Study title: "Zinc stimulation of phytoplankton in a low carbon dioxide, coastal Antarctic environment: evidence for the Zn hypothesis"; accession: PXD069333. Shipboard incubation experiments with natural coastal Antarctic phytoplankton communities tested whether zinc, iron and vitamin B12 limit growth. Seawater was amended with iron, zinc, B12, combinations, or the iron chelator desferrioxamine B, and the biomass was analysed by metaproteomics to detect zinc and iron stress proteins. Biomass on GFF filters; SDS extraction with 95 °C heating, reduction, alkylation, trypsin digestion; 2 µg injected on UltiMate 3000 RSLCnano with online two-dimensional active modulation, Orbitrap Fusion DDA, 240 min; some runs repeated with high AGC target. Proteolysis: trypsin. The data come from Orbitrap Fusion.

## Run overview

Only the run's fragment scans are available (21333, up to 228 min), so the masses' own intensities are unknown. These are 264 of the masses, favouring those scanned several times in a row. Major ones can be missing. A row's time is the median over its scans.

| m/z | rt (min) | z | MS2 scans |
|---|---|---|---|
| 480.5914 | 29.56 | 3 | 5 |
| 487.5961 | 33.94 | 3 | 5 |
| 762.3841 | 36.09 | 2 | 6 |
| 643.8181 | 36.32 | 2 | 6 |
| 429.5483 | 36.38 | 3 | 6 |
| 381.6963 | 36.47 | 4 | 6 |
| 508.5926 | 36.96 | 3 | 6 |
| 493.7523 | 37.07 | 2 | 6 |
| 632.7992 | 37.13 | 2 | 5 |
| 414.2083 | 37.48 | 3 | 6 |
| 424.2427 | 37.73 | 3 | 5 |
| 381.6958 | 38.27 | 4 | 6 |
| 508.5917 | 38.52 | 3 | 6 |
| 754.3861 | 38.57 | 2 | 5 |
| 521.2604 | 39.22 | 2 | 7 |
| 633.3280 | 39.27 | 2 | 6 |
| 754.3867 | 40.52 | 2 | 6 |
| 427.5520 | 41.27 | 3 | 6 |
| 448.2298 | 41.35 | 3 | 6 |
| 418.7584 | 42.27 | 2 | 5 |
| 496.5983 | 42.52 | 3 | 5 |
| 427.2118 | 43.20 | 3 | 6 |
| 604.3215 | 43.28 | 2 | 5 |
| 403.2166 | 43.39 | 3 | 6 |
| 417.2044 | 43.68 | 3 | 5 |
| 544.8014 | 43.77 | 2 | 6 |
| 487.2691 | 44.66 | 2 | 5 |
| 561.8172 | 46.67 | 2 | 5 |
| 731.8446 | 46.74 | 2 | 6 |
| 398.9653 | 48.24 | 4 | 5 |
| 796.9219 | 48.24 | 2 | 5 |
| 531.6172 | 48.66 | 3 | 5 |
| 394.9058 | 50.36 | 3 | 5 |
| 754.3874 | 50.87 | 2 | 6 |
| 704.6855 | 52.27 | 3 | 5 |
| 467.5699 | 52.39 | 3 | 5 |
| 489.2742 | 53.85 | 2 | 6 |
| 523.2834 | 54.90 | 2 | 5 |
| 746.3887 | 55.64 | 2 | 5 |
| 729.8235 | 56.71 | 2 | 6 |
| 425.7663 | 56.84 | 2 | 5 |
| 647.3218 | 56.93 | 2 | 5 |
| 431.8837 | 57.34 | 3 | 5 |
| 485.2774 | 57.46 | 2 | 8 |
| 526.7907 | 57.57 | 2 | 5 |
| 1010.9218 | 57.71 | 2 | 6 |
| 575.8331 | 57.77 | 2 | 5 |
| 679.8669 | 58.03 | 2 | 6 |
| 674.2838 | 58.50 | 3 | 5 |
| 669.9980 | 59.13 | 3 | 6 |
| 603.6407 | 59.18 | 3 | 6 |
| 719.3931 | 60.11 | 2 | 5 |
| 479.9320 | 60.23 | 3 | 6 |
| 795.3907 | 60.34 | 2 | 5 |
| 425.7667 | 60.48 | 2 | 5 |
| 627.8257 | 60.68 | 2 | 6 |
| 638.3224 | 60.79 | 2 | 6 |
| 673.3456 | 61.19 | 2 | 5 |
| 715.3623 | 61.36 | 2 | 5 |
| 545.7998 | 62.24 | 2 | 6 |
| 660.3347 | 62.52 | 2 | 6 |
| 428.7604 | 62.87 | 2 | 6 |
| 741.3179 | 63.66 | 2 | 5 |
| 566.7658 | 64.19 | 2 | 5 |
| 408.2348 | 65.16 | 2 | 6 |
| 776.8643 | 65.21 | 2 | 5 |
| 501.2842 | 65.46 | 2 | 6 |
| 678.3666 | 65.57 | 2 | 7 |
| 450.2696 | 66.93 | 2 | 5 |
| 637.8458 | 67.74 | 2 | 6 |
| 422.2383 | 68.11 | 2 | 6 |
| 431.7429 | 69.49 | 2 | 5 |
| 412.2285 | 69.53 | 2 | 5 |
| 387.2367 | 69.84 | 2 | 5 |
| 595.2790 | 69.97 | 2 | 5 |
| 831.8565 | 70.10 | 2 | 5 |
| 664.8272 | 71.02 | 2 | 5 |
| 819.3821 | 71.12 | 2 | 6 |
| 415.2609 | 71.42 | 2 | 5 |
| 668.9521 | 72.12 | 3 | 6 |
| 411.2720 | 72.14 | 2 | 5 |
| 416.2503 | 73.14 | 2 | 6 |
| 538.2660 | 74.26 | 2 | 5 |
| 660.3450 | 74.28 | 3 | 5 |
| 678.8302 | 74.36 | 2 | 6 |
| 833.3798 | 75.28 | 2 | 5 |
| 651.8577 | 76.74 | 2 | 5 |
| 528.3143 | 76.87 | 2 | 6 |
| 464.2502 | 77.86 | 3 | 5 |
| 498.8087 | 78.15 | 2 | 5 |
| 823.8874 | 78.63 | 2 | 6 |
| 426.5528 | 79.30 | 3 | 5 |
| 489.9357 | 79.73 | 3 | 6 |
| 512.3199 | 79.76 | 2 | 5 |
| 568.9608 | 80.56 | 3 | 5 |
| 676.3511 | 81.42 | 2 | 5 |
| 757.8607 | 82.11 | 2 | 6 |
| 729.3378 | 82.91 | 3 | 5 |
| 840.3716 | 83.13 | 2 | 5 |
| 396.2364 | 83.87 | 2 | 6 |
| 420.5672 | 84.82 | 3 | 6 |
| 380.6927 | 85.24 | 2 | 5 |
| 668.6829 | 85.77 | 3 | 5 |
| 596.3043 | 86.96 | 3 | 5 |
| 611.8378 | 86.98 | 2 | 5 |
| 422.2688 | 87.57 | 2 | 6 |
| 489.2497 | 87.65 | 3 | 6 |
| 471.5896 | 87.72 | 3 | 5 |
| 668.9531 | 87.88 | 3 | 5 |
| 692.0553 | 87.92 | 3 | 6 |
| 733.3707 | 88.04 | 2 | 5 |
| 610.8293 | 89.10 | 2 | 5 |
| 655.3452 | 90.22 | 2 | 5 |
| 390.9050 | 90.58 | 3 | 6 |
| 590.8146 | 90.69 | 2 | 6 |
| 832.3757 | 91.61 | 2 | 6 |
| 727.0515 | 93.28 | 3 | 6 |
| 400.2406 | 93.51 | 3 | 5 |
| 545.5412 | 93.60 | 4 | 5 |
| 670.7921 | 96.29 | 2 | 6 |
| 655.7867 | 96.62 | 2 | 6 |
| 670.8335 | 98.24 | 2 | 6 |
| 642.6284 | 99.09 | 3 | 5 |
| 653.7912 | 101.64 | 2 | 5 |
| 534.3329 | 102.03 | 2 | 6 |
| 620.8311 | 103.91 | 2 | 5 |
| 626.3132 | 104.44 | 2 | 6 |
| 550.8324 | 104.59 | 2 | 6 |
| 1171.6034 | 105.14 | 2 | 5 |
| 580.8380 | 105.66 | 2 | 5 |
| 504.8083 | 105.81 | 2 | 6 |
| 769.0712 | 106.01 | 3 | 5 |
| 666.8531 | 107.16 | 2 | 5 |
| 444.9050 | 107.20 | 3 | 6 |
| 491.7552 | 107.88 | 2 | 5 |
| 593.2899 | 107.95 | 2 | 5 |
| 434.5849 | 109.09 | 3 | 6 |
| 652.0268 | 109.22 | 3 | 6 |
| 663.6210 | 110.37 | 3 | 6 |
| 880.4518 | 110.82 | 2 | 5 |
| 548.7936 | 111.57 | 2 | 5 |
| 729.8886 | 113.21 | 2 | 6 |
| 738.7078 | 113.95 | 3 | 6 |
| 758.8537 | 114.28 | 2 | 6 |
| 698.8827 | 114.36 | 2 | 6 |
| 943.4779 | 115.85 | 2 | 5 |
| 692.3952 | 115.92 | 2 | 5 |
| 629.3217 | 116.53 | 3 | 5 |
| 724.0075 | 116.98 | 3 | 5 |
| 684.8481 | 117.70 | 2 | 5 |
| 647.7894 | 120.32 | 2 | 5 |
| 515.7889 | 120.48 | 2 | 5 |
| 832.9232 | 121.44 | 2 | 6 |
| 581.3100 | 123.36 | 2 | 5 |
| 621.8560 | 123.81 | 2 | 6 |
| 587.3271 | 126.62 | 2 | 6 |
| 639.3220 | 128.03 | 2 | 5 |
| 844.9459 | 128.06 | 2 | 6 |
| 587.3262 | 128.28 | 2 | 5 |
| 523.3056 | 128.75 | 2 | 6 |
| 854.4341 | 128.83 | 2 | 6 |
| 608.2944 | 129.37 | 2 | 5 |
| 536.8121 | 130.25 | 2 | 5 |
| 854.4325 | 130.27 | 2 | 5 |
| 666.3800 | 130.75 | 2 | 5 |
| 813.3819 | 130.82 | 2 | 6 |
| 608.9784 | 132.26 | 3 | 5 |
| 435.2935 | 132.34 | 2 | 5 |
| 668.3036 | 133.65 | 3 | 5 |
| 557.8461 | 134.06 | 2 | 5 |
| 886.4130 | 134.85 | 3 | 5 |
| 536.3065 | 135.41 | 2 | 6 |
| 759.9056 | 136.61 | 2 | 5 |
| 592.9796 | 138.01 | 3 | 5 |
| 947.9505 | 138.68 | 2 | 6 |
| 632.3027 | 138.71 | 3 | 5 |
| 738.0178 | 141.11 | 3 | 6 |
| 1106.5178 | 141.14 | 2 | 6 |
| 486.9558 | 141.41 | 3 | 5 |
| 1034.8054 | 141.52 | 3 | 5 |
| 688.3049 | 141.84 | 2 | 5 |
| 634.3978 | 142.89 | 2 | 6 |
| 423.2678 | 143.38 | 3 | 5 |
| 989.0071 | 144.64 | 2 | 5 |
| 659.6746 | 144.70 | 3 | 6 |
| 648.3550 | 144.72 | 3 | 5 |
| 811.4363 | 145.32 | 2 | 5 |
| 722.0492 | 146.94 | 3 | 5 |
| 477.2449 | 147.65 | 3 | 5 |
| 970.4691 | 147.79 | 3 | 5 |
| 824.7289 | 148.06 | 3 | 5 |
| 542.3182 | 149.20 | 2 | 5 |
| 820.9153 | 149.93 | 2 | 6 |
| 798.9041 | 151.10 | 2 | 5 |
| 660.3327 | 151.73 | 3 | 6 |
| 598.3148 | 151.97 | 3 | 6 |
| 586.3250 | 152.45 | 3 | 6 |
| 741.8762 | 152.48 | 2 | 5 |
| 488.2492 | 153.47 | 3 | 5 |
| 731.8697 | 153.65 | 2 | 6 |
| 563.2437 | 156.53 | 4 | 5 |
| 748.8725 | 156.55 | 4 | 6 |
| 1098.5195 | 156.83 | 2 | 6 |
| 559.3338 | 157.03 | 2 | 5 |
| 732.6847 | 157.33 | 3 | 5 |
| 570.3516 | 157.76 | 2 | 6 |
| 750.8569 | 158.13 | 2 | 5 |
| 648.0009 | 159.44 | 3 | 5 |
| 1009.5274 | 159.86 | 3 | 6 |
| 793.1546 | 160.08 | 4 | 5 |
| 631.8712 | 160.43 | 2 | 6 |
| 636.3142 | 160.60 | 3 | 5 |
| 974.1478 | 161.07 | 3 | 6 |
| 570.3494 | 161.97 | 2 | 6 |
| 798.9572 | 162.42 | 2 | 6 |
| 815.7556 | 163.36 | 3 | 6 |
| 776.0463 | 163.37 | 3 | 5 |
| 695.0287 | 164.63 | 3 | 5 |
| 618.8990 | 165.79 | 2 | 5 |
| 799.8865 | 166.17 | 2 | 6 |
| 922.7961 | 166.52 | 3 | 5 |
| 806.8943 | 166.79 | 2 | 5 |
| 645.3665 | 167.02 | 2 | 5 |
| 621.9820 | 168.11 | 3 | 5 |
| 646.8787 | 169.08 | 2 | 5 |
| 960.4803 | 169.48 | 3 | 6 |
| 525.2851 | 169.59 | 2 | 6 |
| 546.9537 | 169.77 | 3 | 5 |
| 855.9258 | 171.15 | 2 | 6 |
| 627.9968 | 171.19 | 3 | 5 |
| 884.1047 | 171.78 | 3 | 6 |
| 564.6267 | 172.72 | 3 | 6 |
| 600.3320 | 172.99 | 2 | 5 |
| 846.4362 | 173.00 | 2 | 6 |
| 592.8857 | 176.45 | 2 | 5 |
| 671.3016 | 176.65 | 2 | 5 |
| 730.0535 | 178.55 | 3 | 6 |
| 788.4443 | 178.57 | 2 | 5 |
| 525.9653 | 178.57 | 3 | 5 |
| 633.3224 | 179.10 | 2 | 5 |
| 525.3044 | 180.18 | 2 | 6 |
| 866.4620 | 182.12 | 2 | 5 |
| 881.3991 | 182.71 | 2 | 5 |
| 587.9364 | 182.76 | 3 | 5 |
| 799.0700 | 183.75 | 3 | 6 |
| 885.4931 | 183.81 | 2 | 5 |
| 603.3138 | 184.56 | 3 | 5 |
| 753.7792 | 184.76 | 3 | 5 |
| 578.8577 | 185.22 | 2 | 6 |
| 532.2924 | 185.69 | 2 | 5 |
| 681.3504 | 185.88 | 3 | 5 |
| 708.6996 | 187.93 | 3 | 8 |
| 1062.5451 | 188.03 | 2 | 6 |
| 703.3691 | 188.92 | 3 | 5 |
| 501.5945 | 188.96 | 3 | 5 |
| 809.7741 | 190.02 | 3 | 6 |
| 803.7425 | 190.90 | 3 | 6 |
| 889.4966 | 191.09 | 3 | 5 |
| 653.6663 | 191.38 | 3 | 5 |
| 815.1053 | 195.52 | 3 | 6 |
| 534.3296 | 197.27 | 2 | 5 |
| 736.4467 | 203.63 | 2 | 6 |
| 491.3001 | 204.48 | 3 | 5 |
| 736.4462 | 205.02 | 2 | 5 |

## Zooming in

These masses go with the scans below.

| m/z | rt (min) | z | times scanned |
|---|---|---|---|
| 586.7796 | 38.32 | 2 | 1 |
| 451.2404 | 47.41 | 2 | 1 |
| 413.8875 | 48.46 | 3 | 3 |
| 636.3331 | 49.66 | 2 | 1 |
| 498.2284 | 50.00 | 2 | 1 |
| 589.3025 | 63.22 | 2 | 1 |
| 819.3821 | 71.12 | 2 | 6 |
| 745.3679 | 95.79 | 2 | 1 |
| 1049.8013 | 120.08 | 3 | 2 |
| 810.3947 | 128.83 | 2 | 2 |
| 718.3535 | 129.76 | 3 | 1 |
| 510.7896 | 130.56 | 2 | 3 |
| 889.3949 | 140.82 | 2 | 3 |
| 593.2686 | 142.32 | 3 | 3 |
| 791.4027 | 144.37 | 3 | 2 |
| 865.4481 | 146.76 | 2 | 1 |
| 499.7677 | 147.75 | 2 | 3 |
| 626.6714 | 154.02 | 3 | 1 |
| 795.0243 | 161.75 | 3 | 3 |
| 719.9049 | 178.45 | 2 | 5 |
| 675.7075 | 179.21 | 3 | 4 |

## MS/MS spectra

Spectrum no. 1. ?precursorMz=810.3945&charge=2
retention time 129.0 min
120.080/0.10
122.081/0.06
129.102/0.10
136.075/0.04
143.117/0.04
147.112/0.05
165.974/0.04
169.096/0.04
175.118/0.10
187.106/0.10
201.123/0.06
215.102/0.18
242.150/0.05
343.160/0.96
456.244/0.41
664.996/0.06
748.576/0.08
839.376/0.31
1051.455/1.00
Candidate sequences:
* DVQLIPDGAC[Carbamidomethyl]QFTR [strong]
Assigned peaks:
y1 +R: 175.118
y7: 839.376
y9 +PD: 1051.455
b2 +DV: 215.102
b3 +Q: 343.160
b4 +L: 456.244
a2: 187.106
internal-QL: 242.150
immonium F: 120.080

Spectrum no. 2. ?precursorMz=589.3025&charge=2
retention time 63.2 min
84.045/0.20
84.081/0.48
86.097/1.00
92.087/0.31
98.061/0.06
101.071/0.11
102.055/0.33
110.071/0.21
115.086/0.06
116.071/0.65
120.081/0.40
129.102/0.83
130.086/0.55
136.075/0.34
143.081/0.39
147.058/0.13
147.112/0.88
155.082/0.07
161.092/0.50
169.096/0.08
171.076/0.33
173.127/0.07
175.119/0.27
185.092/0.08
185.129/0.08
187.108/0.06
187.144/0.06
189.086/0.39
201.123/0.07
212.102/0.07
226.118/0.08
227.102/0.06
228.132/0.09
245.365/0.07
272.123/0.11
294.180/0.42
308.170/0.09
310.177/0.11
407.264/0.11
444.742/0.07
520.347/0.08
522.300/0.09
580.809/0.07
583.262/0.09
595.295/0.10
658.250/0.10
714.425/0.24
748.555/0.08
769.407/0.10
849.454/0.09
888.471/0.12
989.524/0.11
Candidate sequences:
* STTC[Propionamide]GHLIFK [strong]
Assigned peaks:
y1 +K: 147.112
y2 +F: 294.180
y3 +I: 407.264
y4 +L: 520.347
y6 +GH: 714.425
y7 +C[Propionamide]: 888.471
y7 2+: 444.742
y8 +T: 989.524
b2 +ST: 189.086
y1-H2O: 129.102
y1-NH3: 130.086
b2-H2O: 171.076
b3-H2O: 272.123
a2: 161.092
internal-GHL: 308.170
immonium K-NH3: 84.081
immonium L/I: 86.097
immonium H: 110.071
immonium F: 120.081

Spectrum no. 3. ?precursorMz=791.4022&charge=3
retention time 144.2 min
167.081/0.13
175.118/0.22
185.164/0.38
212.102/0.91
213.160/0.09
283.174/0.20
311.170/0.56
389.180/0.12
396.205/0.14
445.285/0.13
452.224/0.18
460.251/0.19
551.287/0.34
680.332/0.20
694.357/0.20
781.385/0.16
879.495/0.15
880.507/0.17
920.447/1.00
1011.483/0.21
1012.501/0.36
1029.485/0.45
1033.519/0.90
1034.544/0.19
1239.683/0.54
Candidate sequences:
* SVQHVETFTPNVIEPSFGIDR [very strong]
Assigned peaks:
y1 +R: 175.118
y4 +GID: 460.251
y6 +SF: 694.357
y7 2+ +P: 396.205
y8 +E: 920.447
y9 +I: 1033.519
b4: 452.224
b5 +V: 551.287
b6 +E: 680.332
b7 +T: 781.385
b9 +FT: 1029.485
b9-H2O: 1011.483
internal-VI-CO: 185.164
internal-PN: 212.102
internal-VI: 213.160
internal-PNV: 311.170
internal-PSFG: 389.180

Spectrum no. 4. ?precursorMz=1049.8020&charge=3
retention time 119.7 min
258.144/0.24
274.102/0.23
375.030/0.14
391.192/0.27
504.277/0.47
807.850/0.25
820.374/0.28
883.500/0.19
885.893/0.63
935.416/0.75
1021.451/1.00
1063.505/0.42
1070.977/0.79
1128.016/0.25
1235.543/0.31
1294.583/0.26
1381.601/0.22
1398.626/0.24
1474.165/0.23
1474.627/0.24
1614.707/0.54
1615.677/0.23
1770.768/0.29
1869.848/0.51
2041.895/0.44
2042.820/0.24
Candidate sequences:
* TVGESSADM[Oxidation]LVGDVGVSEYGDKDNSDLSER [strong]
Assigned peaks:
y3 +SER: 391.192
y4 +L: 504.277
y7 +NSD: 820.374
y8 +D: 935.416
y9 +K: 1063.505
y11 +GD: 1235.543
y12 +Y: 1398.626
y14 +SE: 1614.707
y14 2+: 807.850
y16 +GV: 1770.768
y16 2+: 885.893
y17 +V: 1869.848
y19 +GD: 2041.895
y19 2+: 1021.451
y20 2+ +V: 1070.977
y28 2+: 1474.165
b3 +TVG: 258.144
y12-NH3: 1381.601
internal-GES: 274.102

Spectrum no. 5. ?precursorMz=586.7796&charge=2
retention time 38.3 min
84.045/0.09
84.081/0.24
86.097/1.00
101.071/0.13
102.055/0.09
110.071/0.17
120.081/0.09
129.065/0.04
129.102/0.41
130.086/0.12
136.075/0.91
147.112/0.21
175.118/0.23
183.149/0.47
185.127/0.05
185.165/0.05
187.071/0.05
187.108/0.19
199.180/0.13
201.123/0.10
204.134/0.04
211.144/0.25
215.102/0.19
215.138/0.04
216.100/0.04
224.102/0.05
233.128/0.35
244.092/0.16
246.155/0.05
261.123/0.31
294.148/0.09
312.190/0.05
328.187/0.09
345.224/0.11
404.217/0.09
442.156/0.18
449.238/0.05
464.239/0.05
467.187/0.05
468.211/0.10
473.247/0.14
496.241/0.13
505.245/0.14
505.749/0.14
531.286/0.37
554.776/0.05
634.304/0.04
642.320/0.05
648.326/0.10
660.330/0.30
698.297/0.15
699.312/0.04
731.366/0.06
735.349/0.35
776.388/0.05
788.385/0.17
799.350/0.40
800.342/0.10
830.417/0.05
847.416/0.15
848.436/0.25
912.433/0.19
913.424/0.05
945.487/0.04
Candidate sequences:
* YPLTTESSM[Oxidation]K [very strong]
Assigned peaks:
y1 +K: 147.112
y2 +M[Oxidation]: 294.148
y4 +SS: 468.211
y6 +TE: 698.297
y7 +T: 799.350
y8 +L: 912.433
y9 2+ +P: 505.245
b2 +YP: 261.123
y1-H2O: 129.102
y1-NH3: 130.086
y6-CH4SO: 634.304
y7-CH4SO: 735.349
y8-CH4SO: 848.436
y9-CH4SO: 945.487
y9-CH4SO 2+: 473.247
y9-H2O 2+: 496.241
a2: 233.128
precursor-CH4SO 2+: 554.776
internal-PLT: 312.190
immonium E-H2O: 84.045
immonium K-NH3: 84.081
immonium L/I: 86.097
immonium E: 102.055
immonium Y: 136.075
y9 2+ M+1: 505.749

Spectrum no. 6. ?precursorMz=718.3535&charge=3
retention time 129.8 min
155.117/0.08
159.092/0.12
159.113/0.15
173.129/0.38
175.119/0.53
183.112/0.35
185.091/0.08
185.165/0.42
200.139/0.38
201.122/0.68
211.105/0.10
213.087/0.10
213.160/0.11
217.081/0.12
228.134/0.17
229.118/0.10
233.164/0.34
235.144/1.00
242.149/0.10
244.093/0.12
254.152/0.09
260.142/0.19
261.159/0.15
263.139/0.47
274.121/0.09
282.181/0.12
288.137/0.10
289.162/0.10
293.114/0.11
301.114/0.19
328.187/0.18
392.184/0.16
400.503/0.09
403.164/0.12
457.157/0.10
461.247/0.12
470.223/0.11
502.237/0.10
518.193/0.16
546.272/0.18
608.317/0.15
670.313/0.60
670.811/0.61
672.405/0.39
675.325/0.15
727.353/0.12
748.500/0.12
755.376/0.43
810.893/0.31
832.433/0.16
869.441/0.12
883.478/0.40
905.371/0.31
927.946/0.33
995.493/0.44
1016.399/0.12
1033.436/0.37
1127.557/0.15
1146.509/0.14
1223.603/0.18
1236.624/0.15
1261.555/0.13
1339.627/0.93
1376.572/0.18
Candidate sequences:
* ISVTDQGLPDEDKFFATNR [very strong]
Assigned peaks:
y1 +R: 175.119
y2 +N: 289.162
y4 +AT: 461.247
y5 +F: 608.317
y6 +F: 755.376
y7 +K: 883.478
y9 +ED: 1127.557
y11 +PD: 1339.627
y11 2+: 670.313
b2 +IS: 201.122
y14-NH3 2+: 810.893
b2-H2O: 183.112
b3-H2O: 282.181
a2: 173.129
internal-DQG: 301.114
internal-PDED: 457.157
y11 2+ M+1: 670.811

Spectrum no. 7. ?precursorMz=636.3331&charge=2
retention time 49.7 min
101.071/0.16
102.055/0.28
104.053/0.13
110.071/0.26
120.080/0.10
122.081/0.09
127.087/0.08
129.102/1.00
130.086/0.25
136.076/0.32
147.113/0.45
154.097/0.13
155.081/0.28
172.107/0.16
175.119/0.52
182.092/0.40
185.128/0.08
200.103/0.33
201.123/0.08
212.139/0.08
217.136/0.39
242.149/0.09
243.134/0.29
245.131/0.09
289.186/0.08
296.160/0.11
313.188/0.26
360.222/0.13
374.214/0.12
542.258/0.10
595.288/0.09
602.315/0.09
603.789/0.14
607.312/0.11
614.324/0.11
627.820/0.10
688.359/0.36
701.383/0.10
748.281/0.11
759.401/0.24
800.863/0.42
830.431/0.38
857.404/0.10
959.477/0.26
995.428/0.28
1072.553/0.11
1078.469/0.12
Candidate sequences:
* QALEAAGGDVAAAK [very strong]
Assigned peaks:
y1 +K: 147.113
y3 +AA: 289.186
y4 +A: 360.222
y8: 688.359
y9 +A: 759.401
y10 +A: 830.431
y11 +E: 959.477
y12 +L: 1072.553
b2 +QA: 200.103
b3 +L: 313.188
y1-H2O: 129.102
y1-NH3: 130.086
y2-NH3: 201.123
b2-H2O: 182.092
b3-NH3: 296.160
a1: 101.071
a2: 172.107
precursor-NH3 2+: 627.820
internal-VAA: 242.149
immonium E: 102.055

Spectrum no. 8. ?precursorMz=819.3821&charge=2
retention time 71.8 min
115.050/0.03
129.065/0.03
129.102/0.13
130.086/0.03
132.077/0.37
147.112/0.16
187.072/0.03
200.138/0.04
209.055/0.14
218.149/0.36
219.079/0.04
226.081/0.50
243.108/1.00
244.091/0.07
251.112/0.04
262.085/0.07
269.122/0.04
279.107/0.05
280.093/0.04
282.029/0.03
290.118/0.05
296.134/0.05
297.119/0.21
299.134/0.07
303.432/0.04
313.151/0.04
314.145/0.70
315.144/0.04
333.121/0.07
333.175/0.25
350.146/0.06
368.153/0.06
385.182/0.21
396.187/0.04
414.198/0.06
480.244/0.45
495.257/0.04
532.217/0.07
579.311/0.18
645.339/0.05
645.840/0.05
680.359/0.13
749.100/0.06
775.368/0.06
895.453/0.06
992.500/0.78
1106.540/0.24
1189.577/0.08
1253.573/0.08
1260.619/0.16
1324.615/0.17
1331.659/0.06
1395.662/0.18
Candidate sequences:
* NQAAM[Oxidation]NPTNTVFDAK [moderate]
Assigned peaks:
y1 +K: 147.112
y2 +A: 218.149
y3 +D: 333.175
y4 +F: 480.244
y5 +V: 579.311
y6 +T: 680.359
y8 +TN: 895.453
y9 +P: 992.500
y10 +N: 1106.540
y11 +M[Oxidation]: 1253.573
y12 +A: 1324.615
y13 +A: 1395.662
b2 +NQ: 243.108
b3 +A: 314.145
b4 +A: 385.182
b5 +M[Oxidation]: 532.217
y1-H2O: 129.102
y1-NH3: 130.086
y2-H2O: 200.138
y11-CH4SO: 1189.577
y12-CH4SO: 1260.619
y13-CH4SO: 1331.659
b2-NH3: 226.081
b3-H2O: 296.134
b3-NH3: 297.119
b4-NH3: 368.153
internal-DA: 187.072
internal-AM[Oxidation]: 219.079
internal-M[Oxidation]N: 262.085
internal-AAM[Oxidation]: 290.118
internal-NPT: 313.151
internal-AM[Oxidation]N: 333.121
internal-PTNT: 414.198

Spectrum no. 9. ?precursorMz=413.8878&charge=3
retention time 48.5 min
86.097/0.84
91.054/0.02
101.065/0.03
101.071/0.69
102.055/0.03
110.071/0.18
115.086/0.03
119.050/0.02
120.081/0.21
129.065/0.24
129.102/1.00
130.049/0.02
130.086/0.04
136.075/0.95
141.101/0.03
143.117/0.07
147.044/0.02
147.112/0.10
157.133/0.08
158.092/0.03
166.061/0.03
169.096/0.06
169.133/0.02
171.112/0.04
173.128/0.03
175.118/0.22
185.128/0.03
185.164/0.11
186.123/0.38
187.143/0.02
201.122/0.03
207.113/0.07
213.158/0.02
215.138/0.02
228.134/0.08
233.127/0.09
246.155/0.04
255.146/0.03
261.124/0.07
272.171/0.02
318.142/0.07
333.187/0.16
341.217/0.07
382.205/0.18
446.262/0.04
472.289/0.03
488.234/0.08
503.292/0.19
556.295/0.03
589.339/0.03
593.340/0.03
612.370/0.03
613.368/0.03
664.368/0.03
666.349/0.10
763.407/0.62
Candidate sequences: unassigned

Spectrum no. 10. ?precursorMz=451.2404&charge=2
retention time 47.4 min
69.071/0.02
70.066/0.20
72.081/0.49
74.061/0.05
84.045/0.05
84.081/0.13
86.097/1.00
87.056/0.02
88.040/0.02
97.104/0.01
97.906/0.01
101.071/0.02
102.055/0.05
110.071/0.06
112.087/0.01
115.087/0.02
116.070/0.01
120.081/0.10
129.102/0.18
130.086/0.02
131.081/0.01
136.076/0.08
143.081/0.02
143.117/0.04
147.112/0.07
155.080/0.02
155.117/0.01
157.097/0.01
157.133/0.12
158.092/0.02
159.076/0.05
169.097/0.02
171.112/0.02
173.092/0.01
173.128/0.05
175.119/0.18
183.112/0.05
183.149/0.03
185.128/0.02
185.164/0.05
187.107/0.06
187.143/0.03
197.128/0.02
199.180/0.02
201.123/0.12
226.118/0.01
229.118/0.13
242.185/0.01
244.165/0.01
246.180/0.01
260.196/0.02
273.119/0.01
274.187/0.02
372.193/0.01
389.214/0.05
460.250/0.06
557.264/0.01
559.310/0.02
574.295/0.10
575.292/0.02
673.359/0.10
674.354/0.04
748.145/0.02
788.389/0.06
Candidate sequences:
* DLNVADVR [strong]
Assigned peaks:
y1 +R: 175.119
y2 +V: 274.187
y3 +D: 389.214
y4 +A: 460.250
y6 +NV: 673.359
b2 +DL: 229.118
y1-NH3: 158.092
a1: 88.040
a2: 201.123
internal-VA-CO: 143.117
internal-VA: 171.112
immonium V: 72.081
immonium L/I: 86.097
immonium N: 87.056
immonium R-NH3: 112.087

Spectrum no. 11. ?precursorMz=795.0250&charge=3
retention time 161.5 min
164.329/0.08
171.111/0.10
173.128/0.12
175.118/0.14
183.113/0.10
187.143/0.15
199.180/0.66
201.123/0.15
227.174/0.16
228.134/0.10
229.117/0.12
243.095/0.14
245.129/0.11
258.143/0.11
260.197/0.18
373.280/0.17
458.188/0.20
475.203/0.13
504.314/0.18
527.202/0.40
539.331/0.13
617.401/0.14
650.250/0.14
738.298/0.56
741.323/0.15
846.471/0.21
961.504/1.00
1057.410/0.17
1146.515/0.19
Candidate sequences: no reliable match

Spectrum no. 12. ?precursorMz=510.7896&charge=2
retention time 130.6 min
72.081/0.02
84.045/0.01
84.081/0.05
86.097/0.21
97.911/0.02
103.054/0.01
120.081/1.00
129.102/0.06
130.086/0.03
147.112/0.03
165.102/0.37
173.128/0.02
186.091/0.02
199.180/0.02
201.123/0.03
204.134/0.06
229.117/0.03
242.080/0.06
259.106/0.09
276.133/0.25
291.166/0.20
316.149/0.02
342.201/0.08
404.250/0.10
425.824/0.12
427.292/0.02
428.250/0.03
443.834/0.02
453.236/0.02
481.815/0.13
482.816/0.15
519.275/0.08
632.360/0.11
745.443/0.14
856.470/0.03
Candidate sequences:
* KM[Oxidation]LVELSGK [very strong]
Assigned peaks:
y1 +K: 147.112
y2 +G: 204.134
y3 +S: 291.166
y4 +L: 404.250
y6 +VE: 632.360
y7 +L: 745.443
b2 +KM[Oxidation]: 276.133
y1-H2O: 129.102
y1-NH3: 130.086
internal-LVE: 342.201
immonium V: 72.081
immonium E-H2O: 84.045
immonium K-NH3: 84.081
immonium L/I: 86.097

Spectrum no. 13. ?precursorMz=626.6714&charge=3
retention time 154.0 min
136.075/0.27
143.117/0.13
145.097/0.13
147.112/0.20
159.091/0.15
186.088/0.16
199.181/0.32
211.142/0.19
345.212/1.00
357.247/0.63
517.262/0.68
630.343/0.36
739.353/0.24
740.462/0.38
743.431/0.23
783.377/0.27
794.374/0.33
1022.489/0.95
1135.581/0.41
Candidate sequences: not identified

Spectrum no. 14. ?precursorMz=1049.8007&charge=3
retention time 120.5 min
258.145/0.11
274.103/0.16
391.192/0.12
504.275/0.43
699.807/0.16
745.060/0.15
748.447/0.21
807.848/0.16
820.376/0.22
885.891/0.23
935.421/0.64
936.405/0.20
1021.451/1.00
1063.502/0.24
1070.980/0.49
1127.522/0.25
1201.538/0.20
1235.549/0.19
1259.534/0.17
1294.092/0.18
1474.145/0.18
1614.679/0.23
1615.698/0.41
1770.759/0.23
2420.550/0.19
The same precursor as scan 4. The peaks in common include that scan's y11, y14, y14 2+, y16, y16 2+, y19 2+, y20 2+ and y28 2+.
Candidate sequences:
* TVGESSADM[Oxidation]LVGDVGVSEYGDKDNSDLSER [very strong]
Assigned peaks:
y3 +SER: 391.192
y4 +L: 504.275
y7 +NSD: 820.376
y9 +KD: 1063.502
y11 +GD: 1235.549
y12 2+ +Y: 699.807
y14 +SE: 1614.679
y14 2+: 807.848
y16 +GV: 1770.759
y16 2+: 885.891
y19 2+ +GDV: 1021.451
y20 2+ +V: 1070.980
y21 2+ +L: 1127.522
y24 2+ +ADM[Oxidation]: 1294.092
y28 2+: 1474.145
b3 +TVG: 258.145
internal-GES: 274.103

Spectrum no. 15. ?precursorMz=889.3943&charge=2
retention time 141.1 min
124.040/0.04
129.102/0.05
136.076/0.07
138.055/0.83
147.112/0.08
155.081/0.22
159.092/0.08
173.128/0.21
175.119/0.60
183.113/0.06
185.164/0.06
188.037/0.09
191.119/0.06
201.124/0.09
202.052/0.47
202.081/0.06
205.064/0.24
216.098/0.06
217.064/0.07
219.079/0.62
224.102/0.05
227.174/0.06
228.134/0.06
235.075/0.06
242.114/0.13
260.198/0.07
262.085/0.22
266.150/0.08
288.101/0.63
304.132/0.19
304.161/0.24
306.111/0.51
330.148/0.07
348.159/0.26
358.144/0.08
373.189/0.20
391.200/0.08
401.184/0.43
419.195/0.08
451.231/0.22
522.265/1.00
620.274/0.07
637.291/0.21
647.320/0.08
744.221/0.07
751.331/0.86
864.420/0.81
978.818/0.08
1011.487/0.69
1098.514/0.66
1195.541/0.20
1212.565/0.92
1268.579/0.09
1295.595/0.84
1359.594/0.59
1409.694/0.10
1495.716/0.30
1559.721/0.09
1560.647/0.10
Candidate sequences:
* SMSIM[Oxidation]NSFINDAFER [moderate]
Assigned peaks:
y1 +R: 175.119
y2 +E: 304.161
y3 +F: 451.231
y4 +A: 522.265
y5 +D: 637.291
y6 +N: 751.331
y7 +I: 864.420
y8 +F: 1011.487
y9 +S: 1098.514
y10 +N: 1212.565
y11 +M[Oxidation]: 1359.594
y13 +SI: 1559.721
b2 +SM: 219.079
b3 +S: 306.111
b4 +I: 419.195
y10-NH3: 1195.541
y11-CH4SO: 1295.595
y13-CH4SO: 1495.716
b3-H2O: 288.101
b4-H2O: 401.184
a4: 391.200
internal-SI-CO: 173.128
internal-SI-H2O: 183.113
internal-SI: 201.124
internal-NS: 202.081
internal-IN: 228.134
internal-M[Oxidation]N: 262.085
internal-SIM[Oxidation]-H2O: 330.148
internal-SIM[Oxidation]: 348.159

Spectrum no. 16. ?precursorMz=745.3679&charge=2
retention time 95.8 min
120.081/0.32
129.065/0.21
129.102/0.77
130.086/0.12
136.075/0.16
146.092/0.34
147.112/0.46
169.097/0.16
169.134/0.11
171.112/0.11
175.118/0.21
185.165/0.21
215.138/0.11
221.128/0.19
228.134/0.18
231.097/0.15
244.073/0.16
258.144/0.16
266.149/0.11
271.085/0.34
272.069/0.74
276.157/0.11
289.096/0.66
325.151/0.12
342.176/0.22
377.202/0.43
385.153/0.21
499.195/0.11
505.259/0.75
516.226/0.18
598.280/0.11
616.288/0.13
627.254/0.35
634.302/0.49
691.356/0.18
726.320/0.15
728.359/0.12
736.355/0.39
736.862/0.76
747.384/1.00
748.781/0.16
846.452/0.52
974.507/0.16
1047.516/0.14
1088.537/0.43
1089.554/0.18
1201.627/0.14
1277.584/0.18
Candidate sequences: none found

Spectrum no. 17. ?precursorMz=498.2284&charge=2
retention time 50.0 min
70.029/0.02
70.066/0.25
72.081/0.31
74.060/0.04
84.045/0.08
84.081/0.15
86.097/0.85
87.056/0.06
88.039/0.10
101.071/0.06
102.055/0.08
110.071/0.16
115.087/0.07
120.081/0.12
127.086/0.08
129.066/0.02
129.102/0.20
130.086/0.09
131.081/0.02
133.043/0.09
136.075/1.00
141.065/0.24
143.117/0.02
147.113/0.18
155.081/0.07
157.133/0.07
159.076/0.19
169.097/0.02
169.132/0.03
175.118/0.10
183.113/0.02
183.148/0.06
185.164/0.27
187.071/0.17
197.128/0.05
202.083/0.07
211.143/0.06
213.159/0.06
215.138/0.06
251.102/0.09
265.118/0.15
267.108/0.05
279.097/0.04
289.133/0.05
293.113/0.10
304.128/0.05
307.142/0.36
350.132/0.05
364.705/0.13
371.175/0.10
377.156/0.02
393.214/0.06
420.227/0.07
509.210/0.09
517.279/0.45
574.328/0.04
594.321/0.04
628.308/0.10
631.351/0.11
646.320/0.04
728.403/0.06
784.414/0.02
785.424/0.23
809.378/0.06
Candidate sequences:
* ADYEPLC[Carbamidomethyl]K [very strong]
Assigned peaks:
y1 +K: 147.113
y2 +C[Carbamidomethyl]: 307.142
y3 +L: 420.227
y4 +P: 517.279
y5 +E: 646.320
y6 +Y: 809.378
b2 +AD: 187.071
b3 +Y: 350.132
y1-H2O: 129.102
y1-NH3: 130.086
y2-H2O: 289.133
y5-H2O: 628.308
a2: 159.076
internal-PL-CO: 183.148
internal-PL: 211.143
internal-DY-CO: 251.102
internal-YE-CO: 265.118
internal-DY: 279.097
internal-YE: 293.113
internal-PLC[Carbamidomethyl]: 371.175
immonium P: 70.066
immonium E-H2O: 84.045
immonium K-NH3: 84.081
immonium L/I: 86.097
immonium D: 88.039
immonium E: 102.055
immonium C(cam): 133.043
immonium Y: 136.075

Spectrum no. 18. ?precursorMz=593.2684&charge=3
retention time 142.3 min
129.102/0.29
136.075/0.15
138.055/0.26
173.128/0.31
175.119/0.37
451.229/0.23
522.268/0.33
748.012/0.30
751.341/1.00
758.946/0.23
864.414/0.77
Candidate sequences:
* SMSIM[Oxidation]NSFINDAFER [very weak]
* SM[Oxidation]SIMNSFINDAFER [very weak]
Assigned peaks, taking the likeliest candidate:
y1 +R: 175.119
y3 +FE: 451.229
y4 +A: 522.268
y6 +ND: 751.341
y7 +I: 864.414

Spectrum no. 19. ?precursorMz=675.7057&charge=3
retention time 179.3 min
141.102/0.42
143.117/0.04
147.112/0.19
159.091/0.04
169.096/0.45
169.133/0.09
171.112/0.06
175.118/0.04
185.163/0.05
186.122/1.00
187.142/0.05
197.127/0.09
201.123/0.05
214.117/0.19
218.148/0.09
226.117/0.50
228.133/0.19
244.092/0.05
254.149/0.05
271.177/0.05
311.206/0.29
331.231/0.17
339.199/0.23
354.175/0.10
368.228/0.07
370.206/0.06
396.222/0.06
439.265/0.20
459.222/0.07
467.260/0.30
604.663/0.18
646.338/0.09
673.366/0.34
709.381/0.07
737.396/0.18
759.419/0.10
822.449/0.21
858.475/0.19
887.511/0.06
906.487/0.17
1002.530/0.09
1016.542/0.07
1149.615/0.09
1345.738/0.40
Candidate sequences:
* NVPAGLGAPVFDKLEADLAK [very strong]
Assigned peaks:
y1 +K: 147.112
y2 +A: 218.148
y3 +L: 331.231
y6 +EAD: 646.338
y7 +L: 759.419
y8 +K: 887.511
y9 +D: 1002.530
y10 +F: 1149.615
y12 +PV: 1345.738
y12 2+: 673.366
y14 2+ +GA: 737.396
y16 2+ +GL: 822.449
y18 2+ +PA: 906.487
y18 3+: 604.663
b2 +NV: 214.117
y2-NH3: 201.123
b10-H2O: 858.475
a2: 186.122
internal-PA-CO: 141.102
internal-GL-CO: 143.117
internal-PA: 169.096
internal-VP-CO: 169.133
internal-GL: 171.112
internal-VP: 197.127
internal-PAG: 226.117
internal-GLG: 228.133
internal-PAGL: 339.199
internal-PAGLG: 396.222
internal-PVFD: 459.222
internal-PAGLGA: 467.260

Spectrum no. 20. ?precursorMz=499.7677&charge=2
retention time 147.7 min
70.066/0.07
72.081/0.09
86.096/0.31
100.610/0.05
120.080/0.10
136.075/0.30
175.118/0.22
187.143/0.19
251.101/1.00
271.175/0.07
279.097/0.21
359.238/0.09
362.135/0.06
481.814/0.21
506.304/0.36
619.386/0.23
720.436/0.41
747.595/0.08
Candidate sequences:
* DYTLFALR [very strong]
Assigned peaks:
y1 +R: 175.118
y3 +AL: 359.238
y4 +F: 506.304
y5 +L: 619.386
y6 +T: 720.436
b2 +DY: 279.097
y2-NH3: 271.175
b3-H2O: 362.135
a2: 251.101
immonium L/I: 86.096
immonium F: 120.080
immonium Y: 136.075

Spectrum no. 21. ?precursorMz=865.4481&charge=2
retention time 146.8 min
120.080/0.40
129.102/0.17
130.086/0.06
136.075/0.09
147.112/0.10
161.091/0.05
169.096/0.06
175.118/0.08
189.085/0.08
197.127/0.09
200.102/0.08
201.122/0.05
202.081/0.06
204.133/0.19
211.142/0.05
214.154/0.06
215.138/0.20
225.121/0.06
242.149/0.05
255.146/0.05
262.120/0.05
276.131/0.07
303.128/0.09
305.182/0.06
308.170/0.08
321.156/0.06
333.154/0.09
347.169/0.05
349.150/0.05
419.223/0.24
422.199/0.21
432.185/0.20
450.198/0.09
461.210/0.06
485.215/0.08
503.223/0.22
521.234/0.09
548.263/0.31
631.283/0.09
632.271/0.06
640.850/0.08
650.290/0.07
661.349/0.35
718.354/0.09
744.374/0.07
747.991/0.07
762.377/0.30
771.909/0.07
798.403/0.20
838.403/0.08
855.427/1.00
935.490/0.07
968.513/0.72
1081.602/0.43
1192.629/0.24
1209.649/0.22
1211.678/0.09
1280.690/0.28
Candidate sequences:
* TSGGFAQIIGHIENTGK [very strong]
Assigned peaks:
y1 +K: 147.112
y2 +G: 204.133
y3 +T: 305.182
y4 +N: 419.223
y5 +E: 548.263
y6 +I: 661.349
y7 +H: 798.403
y8 +G: 855.427
y9 +I: 968.513
y10 +I: 1081.602
y11 +Q: 1209.649
y12 +A: 1280.690
y12 2+: 640.850
b2 +TS: 189.085
b4 +GG: 303.128
b5 +F: 450.198
b6 +A: 521.234
b8 +QI: 762.377
y1-H2O: 129.102
y1-NH3: 130.086
y8-NH3: 838.403
y11-NH3: 1192.629
b5-H2O: 432.185
b6-H2O: 503.223
b7-H2O: 631.283
b7-NH3: 632.271
b8-H2O: 744.374
a2: 161.091
a5: 422.199
internal-AQ: 200.102
internal-SGG: 202.081
internal-QI-CO: 214.154
internal-QI: 242.149
internal-GFA: 276.131
internal-IGH: 308.170
internal-GGFA: 333.154
internal-FAQ: 347.169
internal-SGGF: 349.150
immonium F: 120.080

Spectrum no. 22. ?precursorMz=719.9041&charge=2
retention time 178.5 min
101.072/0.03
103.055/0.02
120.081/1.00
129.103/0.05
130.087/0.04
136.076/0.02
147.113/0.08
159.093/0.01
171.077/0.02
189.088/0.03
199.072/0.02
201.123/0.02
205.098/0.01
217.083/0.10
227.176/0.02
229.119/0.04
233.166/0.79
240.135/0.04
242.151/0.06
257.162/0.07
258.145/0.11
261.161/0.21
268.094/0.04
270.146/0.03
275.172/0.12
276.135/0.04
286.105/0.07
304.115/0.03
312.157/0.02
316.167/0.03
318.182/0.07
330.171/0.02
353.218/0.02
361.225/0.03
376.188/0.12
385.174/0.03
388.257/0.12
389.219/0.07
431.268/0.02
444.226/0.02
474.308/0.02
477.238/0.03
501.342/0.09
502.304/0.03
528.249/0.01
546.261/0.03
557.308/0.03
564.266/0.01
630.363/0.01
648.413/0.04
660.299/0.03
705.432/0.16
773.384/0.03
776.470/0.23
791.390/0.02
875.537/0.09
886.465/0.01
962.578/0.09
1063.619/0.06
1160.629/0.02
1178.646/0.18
Candidate sequences:
* FLDTSVAGFLLQK [very strong]
Assigned peaks:
y1 +K: 147.113
y2 +Q: 275.172
y3 +L: 388.257
y4 +L: 501.342
y5 +F: 648.413
y6 +G: 705.432
y6 2+: 353.218
y7 +A: 776.470
y8 +V: 875.537
y9 +S: 962.578
y10 +T: 1063.619
y11 +D: 1178.646
b2 +FL: 261.161
b3 +D: 376.188
b4 +T: 477.238
b5 +S: 564.266
b8 +VAG: 791.390
y1-H2O: 129.103
y1-NH3: 130.087
y2-H2O: 257.162
y2-NH3: 258.145
y11-H2O: 1160.629
b5-H2O: 546.261
b8-H2O: 773.384
a2: 233.166
internal-TS-H2O: 171.077
internal-TS: 189.088
internal-DT-H2O: 199.072
internal-LD-CO: 201.123
internal-GF: 205.098
internal-DT: 217.083
internal-LL: 227.176
internal-LD: 229.119
internal-LQ: 242.151
internal-AGF: 276.135
internal-DTS-H2O: 286.105
internal-DTS: 304.115
internal-GFL: 318.182
internal-AGFL: 389.219
internal-GFLL: 431.268
internal-FLLQ: 502.304
immonium Q: 101.072
immonium F: 120.081

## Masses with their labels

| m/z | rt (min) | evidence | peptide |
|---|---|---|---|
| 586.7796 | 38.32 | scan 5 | YPLTTESSM[Oxidation]K |
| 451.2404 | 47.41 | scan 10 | DLNVADVR |
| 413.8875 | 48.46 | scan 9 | no label |
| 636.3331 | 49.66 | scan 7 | QALEAAGGDVAAAK |
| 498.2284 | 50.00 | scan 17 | ADYEPLC[Carbamidomethyl]K |
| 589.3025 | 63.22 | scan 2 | STTC[Propionamide]GHLIFK |
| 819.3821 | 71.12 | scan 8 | NQAAM[Oxidation]NPTNTVFDAK (uncertain) |
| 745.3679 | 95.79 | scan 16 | no label |
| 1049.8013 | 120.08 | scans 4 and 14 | TVGESSADM[Oxidation]LVGDVGVSEYGDKDNSDLSER |
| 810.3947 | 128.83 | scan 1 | DVQLIPDGAC[Carbamidomethyl]QFTR |
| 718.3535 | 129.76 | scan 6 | ISVTDQGLPDEDKFFATNR |
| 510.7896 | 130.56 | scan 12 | KM[Oxidation]LVELSGK |
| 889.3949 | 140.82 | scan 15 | SMSIM[Oxidation]NSFINDAFER (uncertain) |
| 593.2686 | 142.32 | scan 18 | SMSIM[Oxidation]NSFINDAFER (only a guess) |
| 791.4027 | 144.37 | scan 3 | SVQHVETFTPNVIEPSFGIDR |
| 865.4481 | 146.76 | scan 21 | TSGGFAQIIGHIENTGK |
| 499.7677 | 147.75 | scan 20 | DYTLFALR |
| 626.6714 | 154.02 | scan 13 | no label |
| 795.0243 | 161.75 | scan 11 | no label |
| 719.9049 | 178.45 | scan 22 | FLDTSVAGFLLQK |
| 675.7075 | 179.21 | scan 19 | NVPAGLGAPVFDKLEADLAK |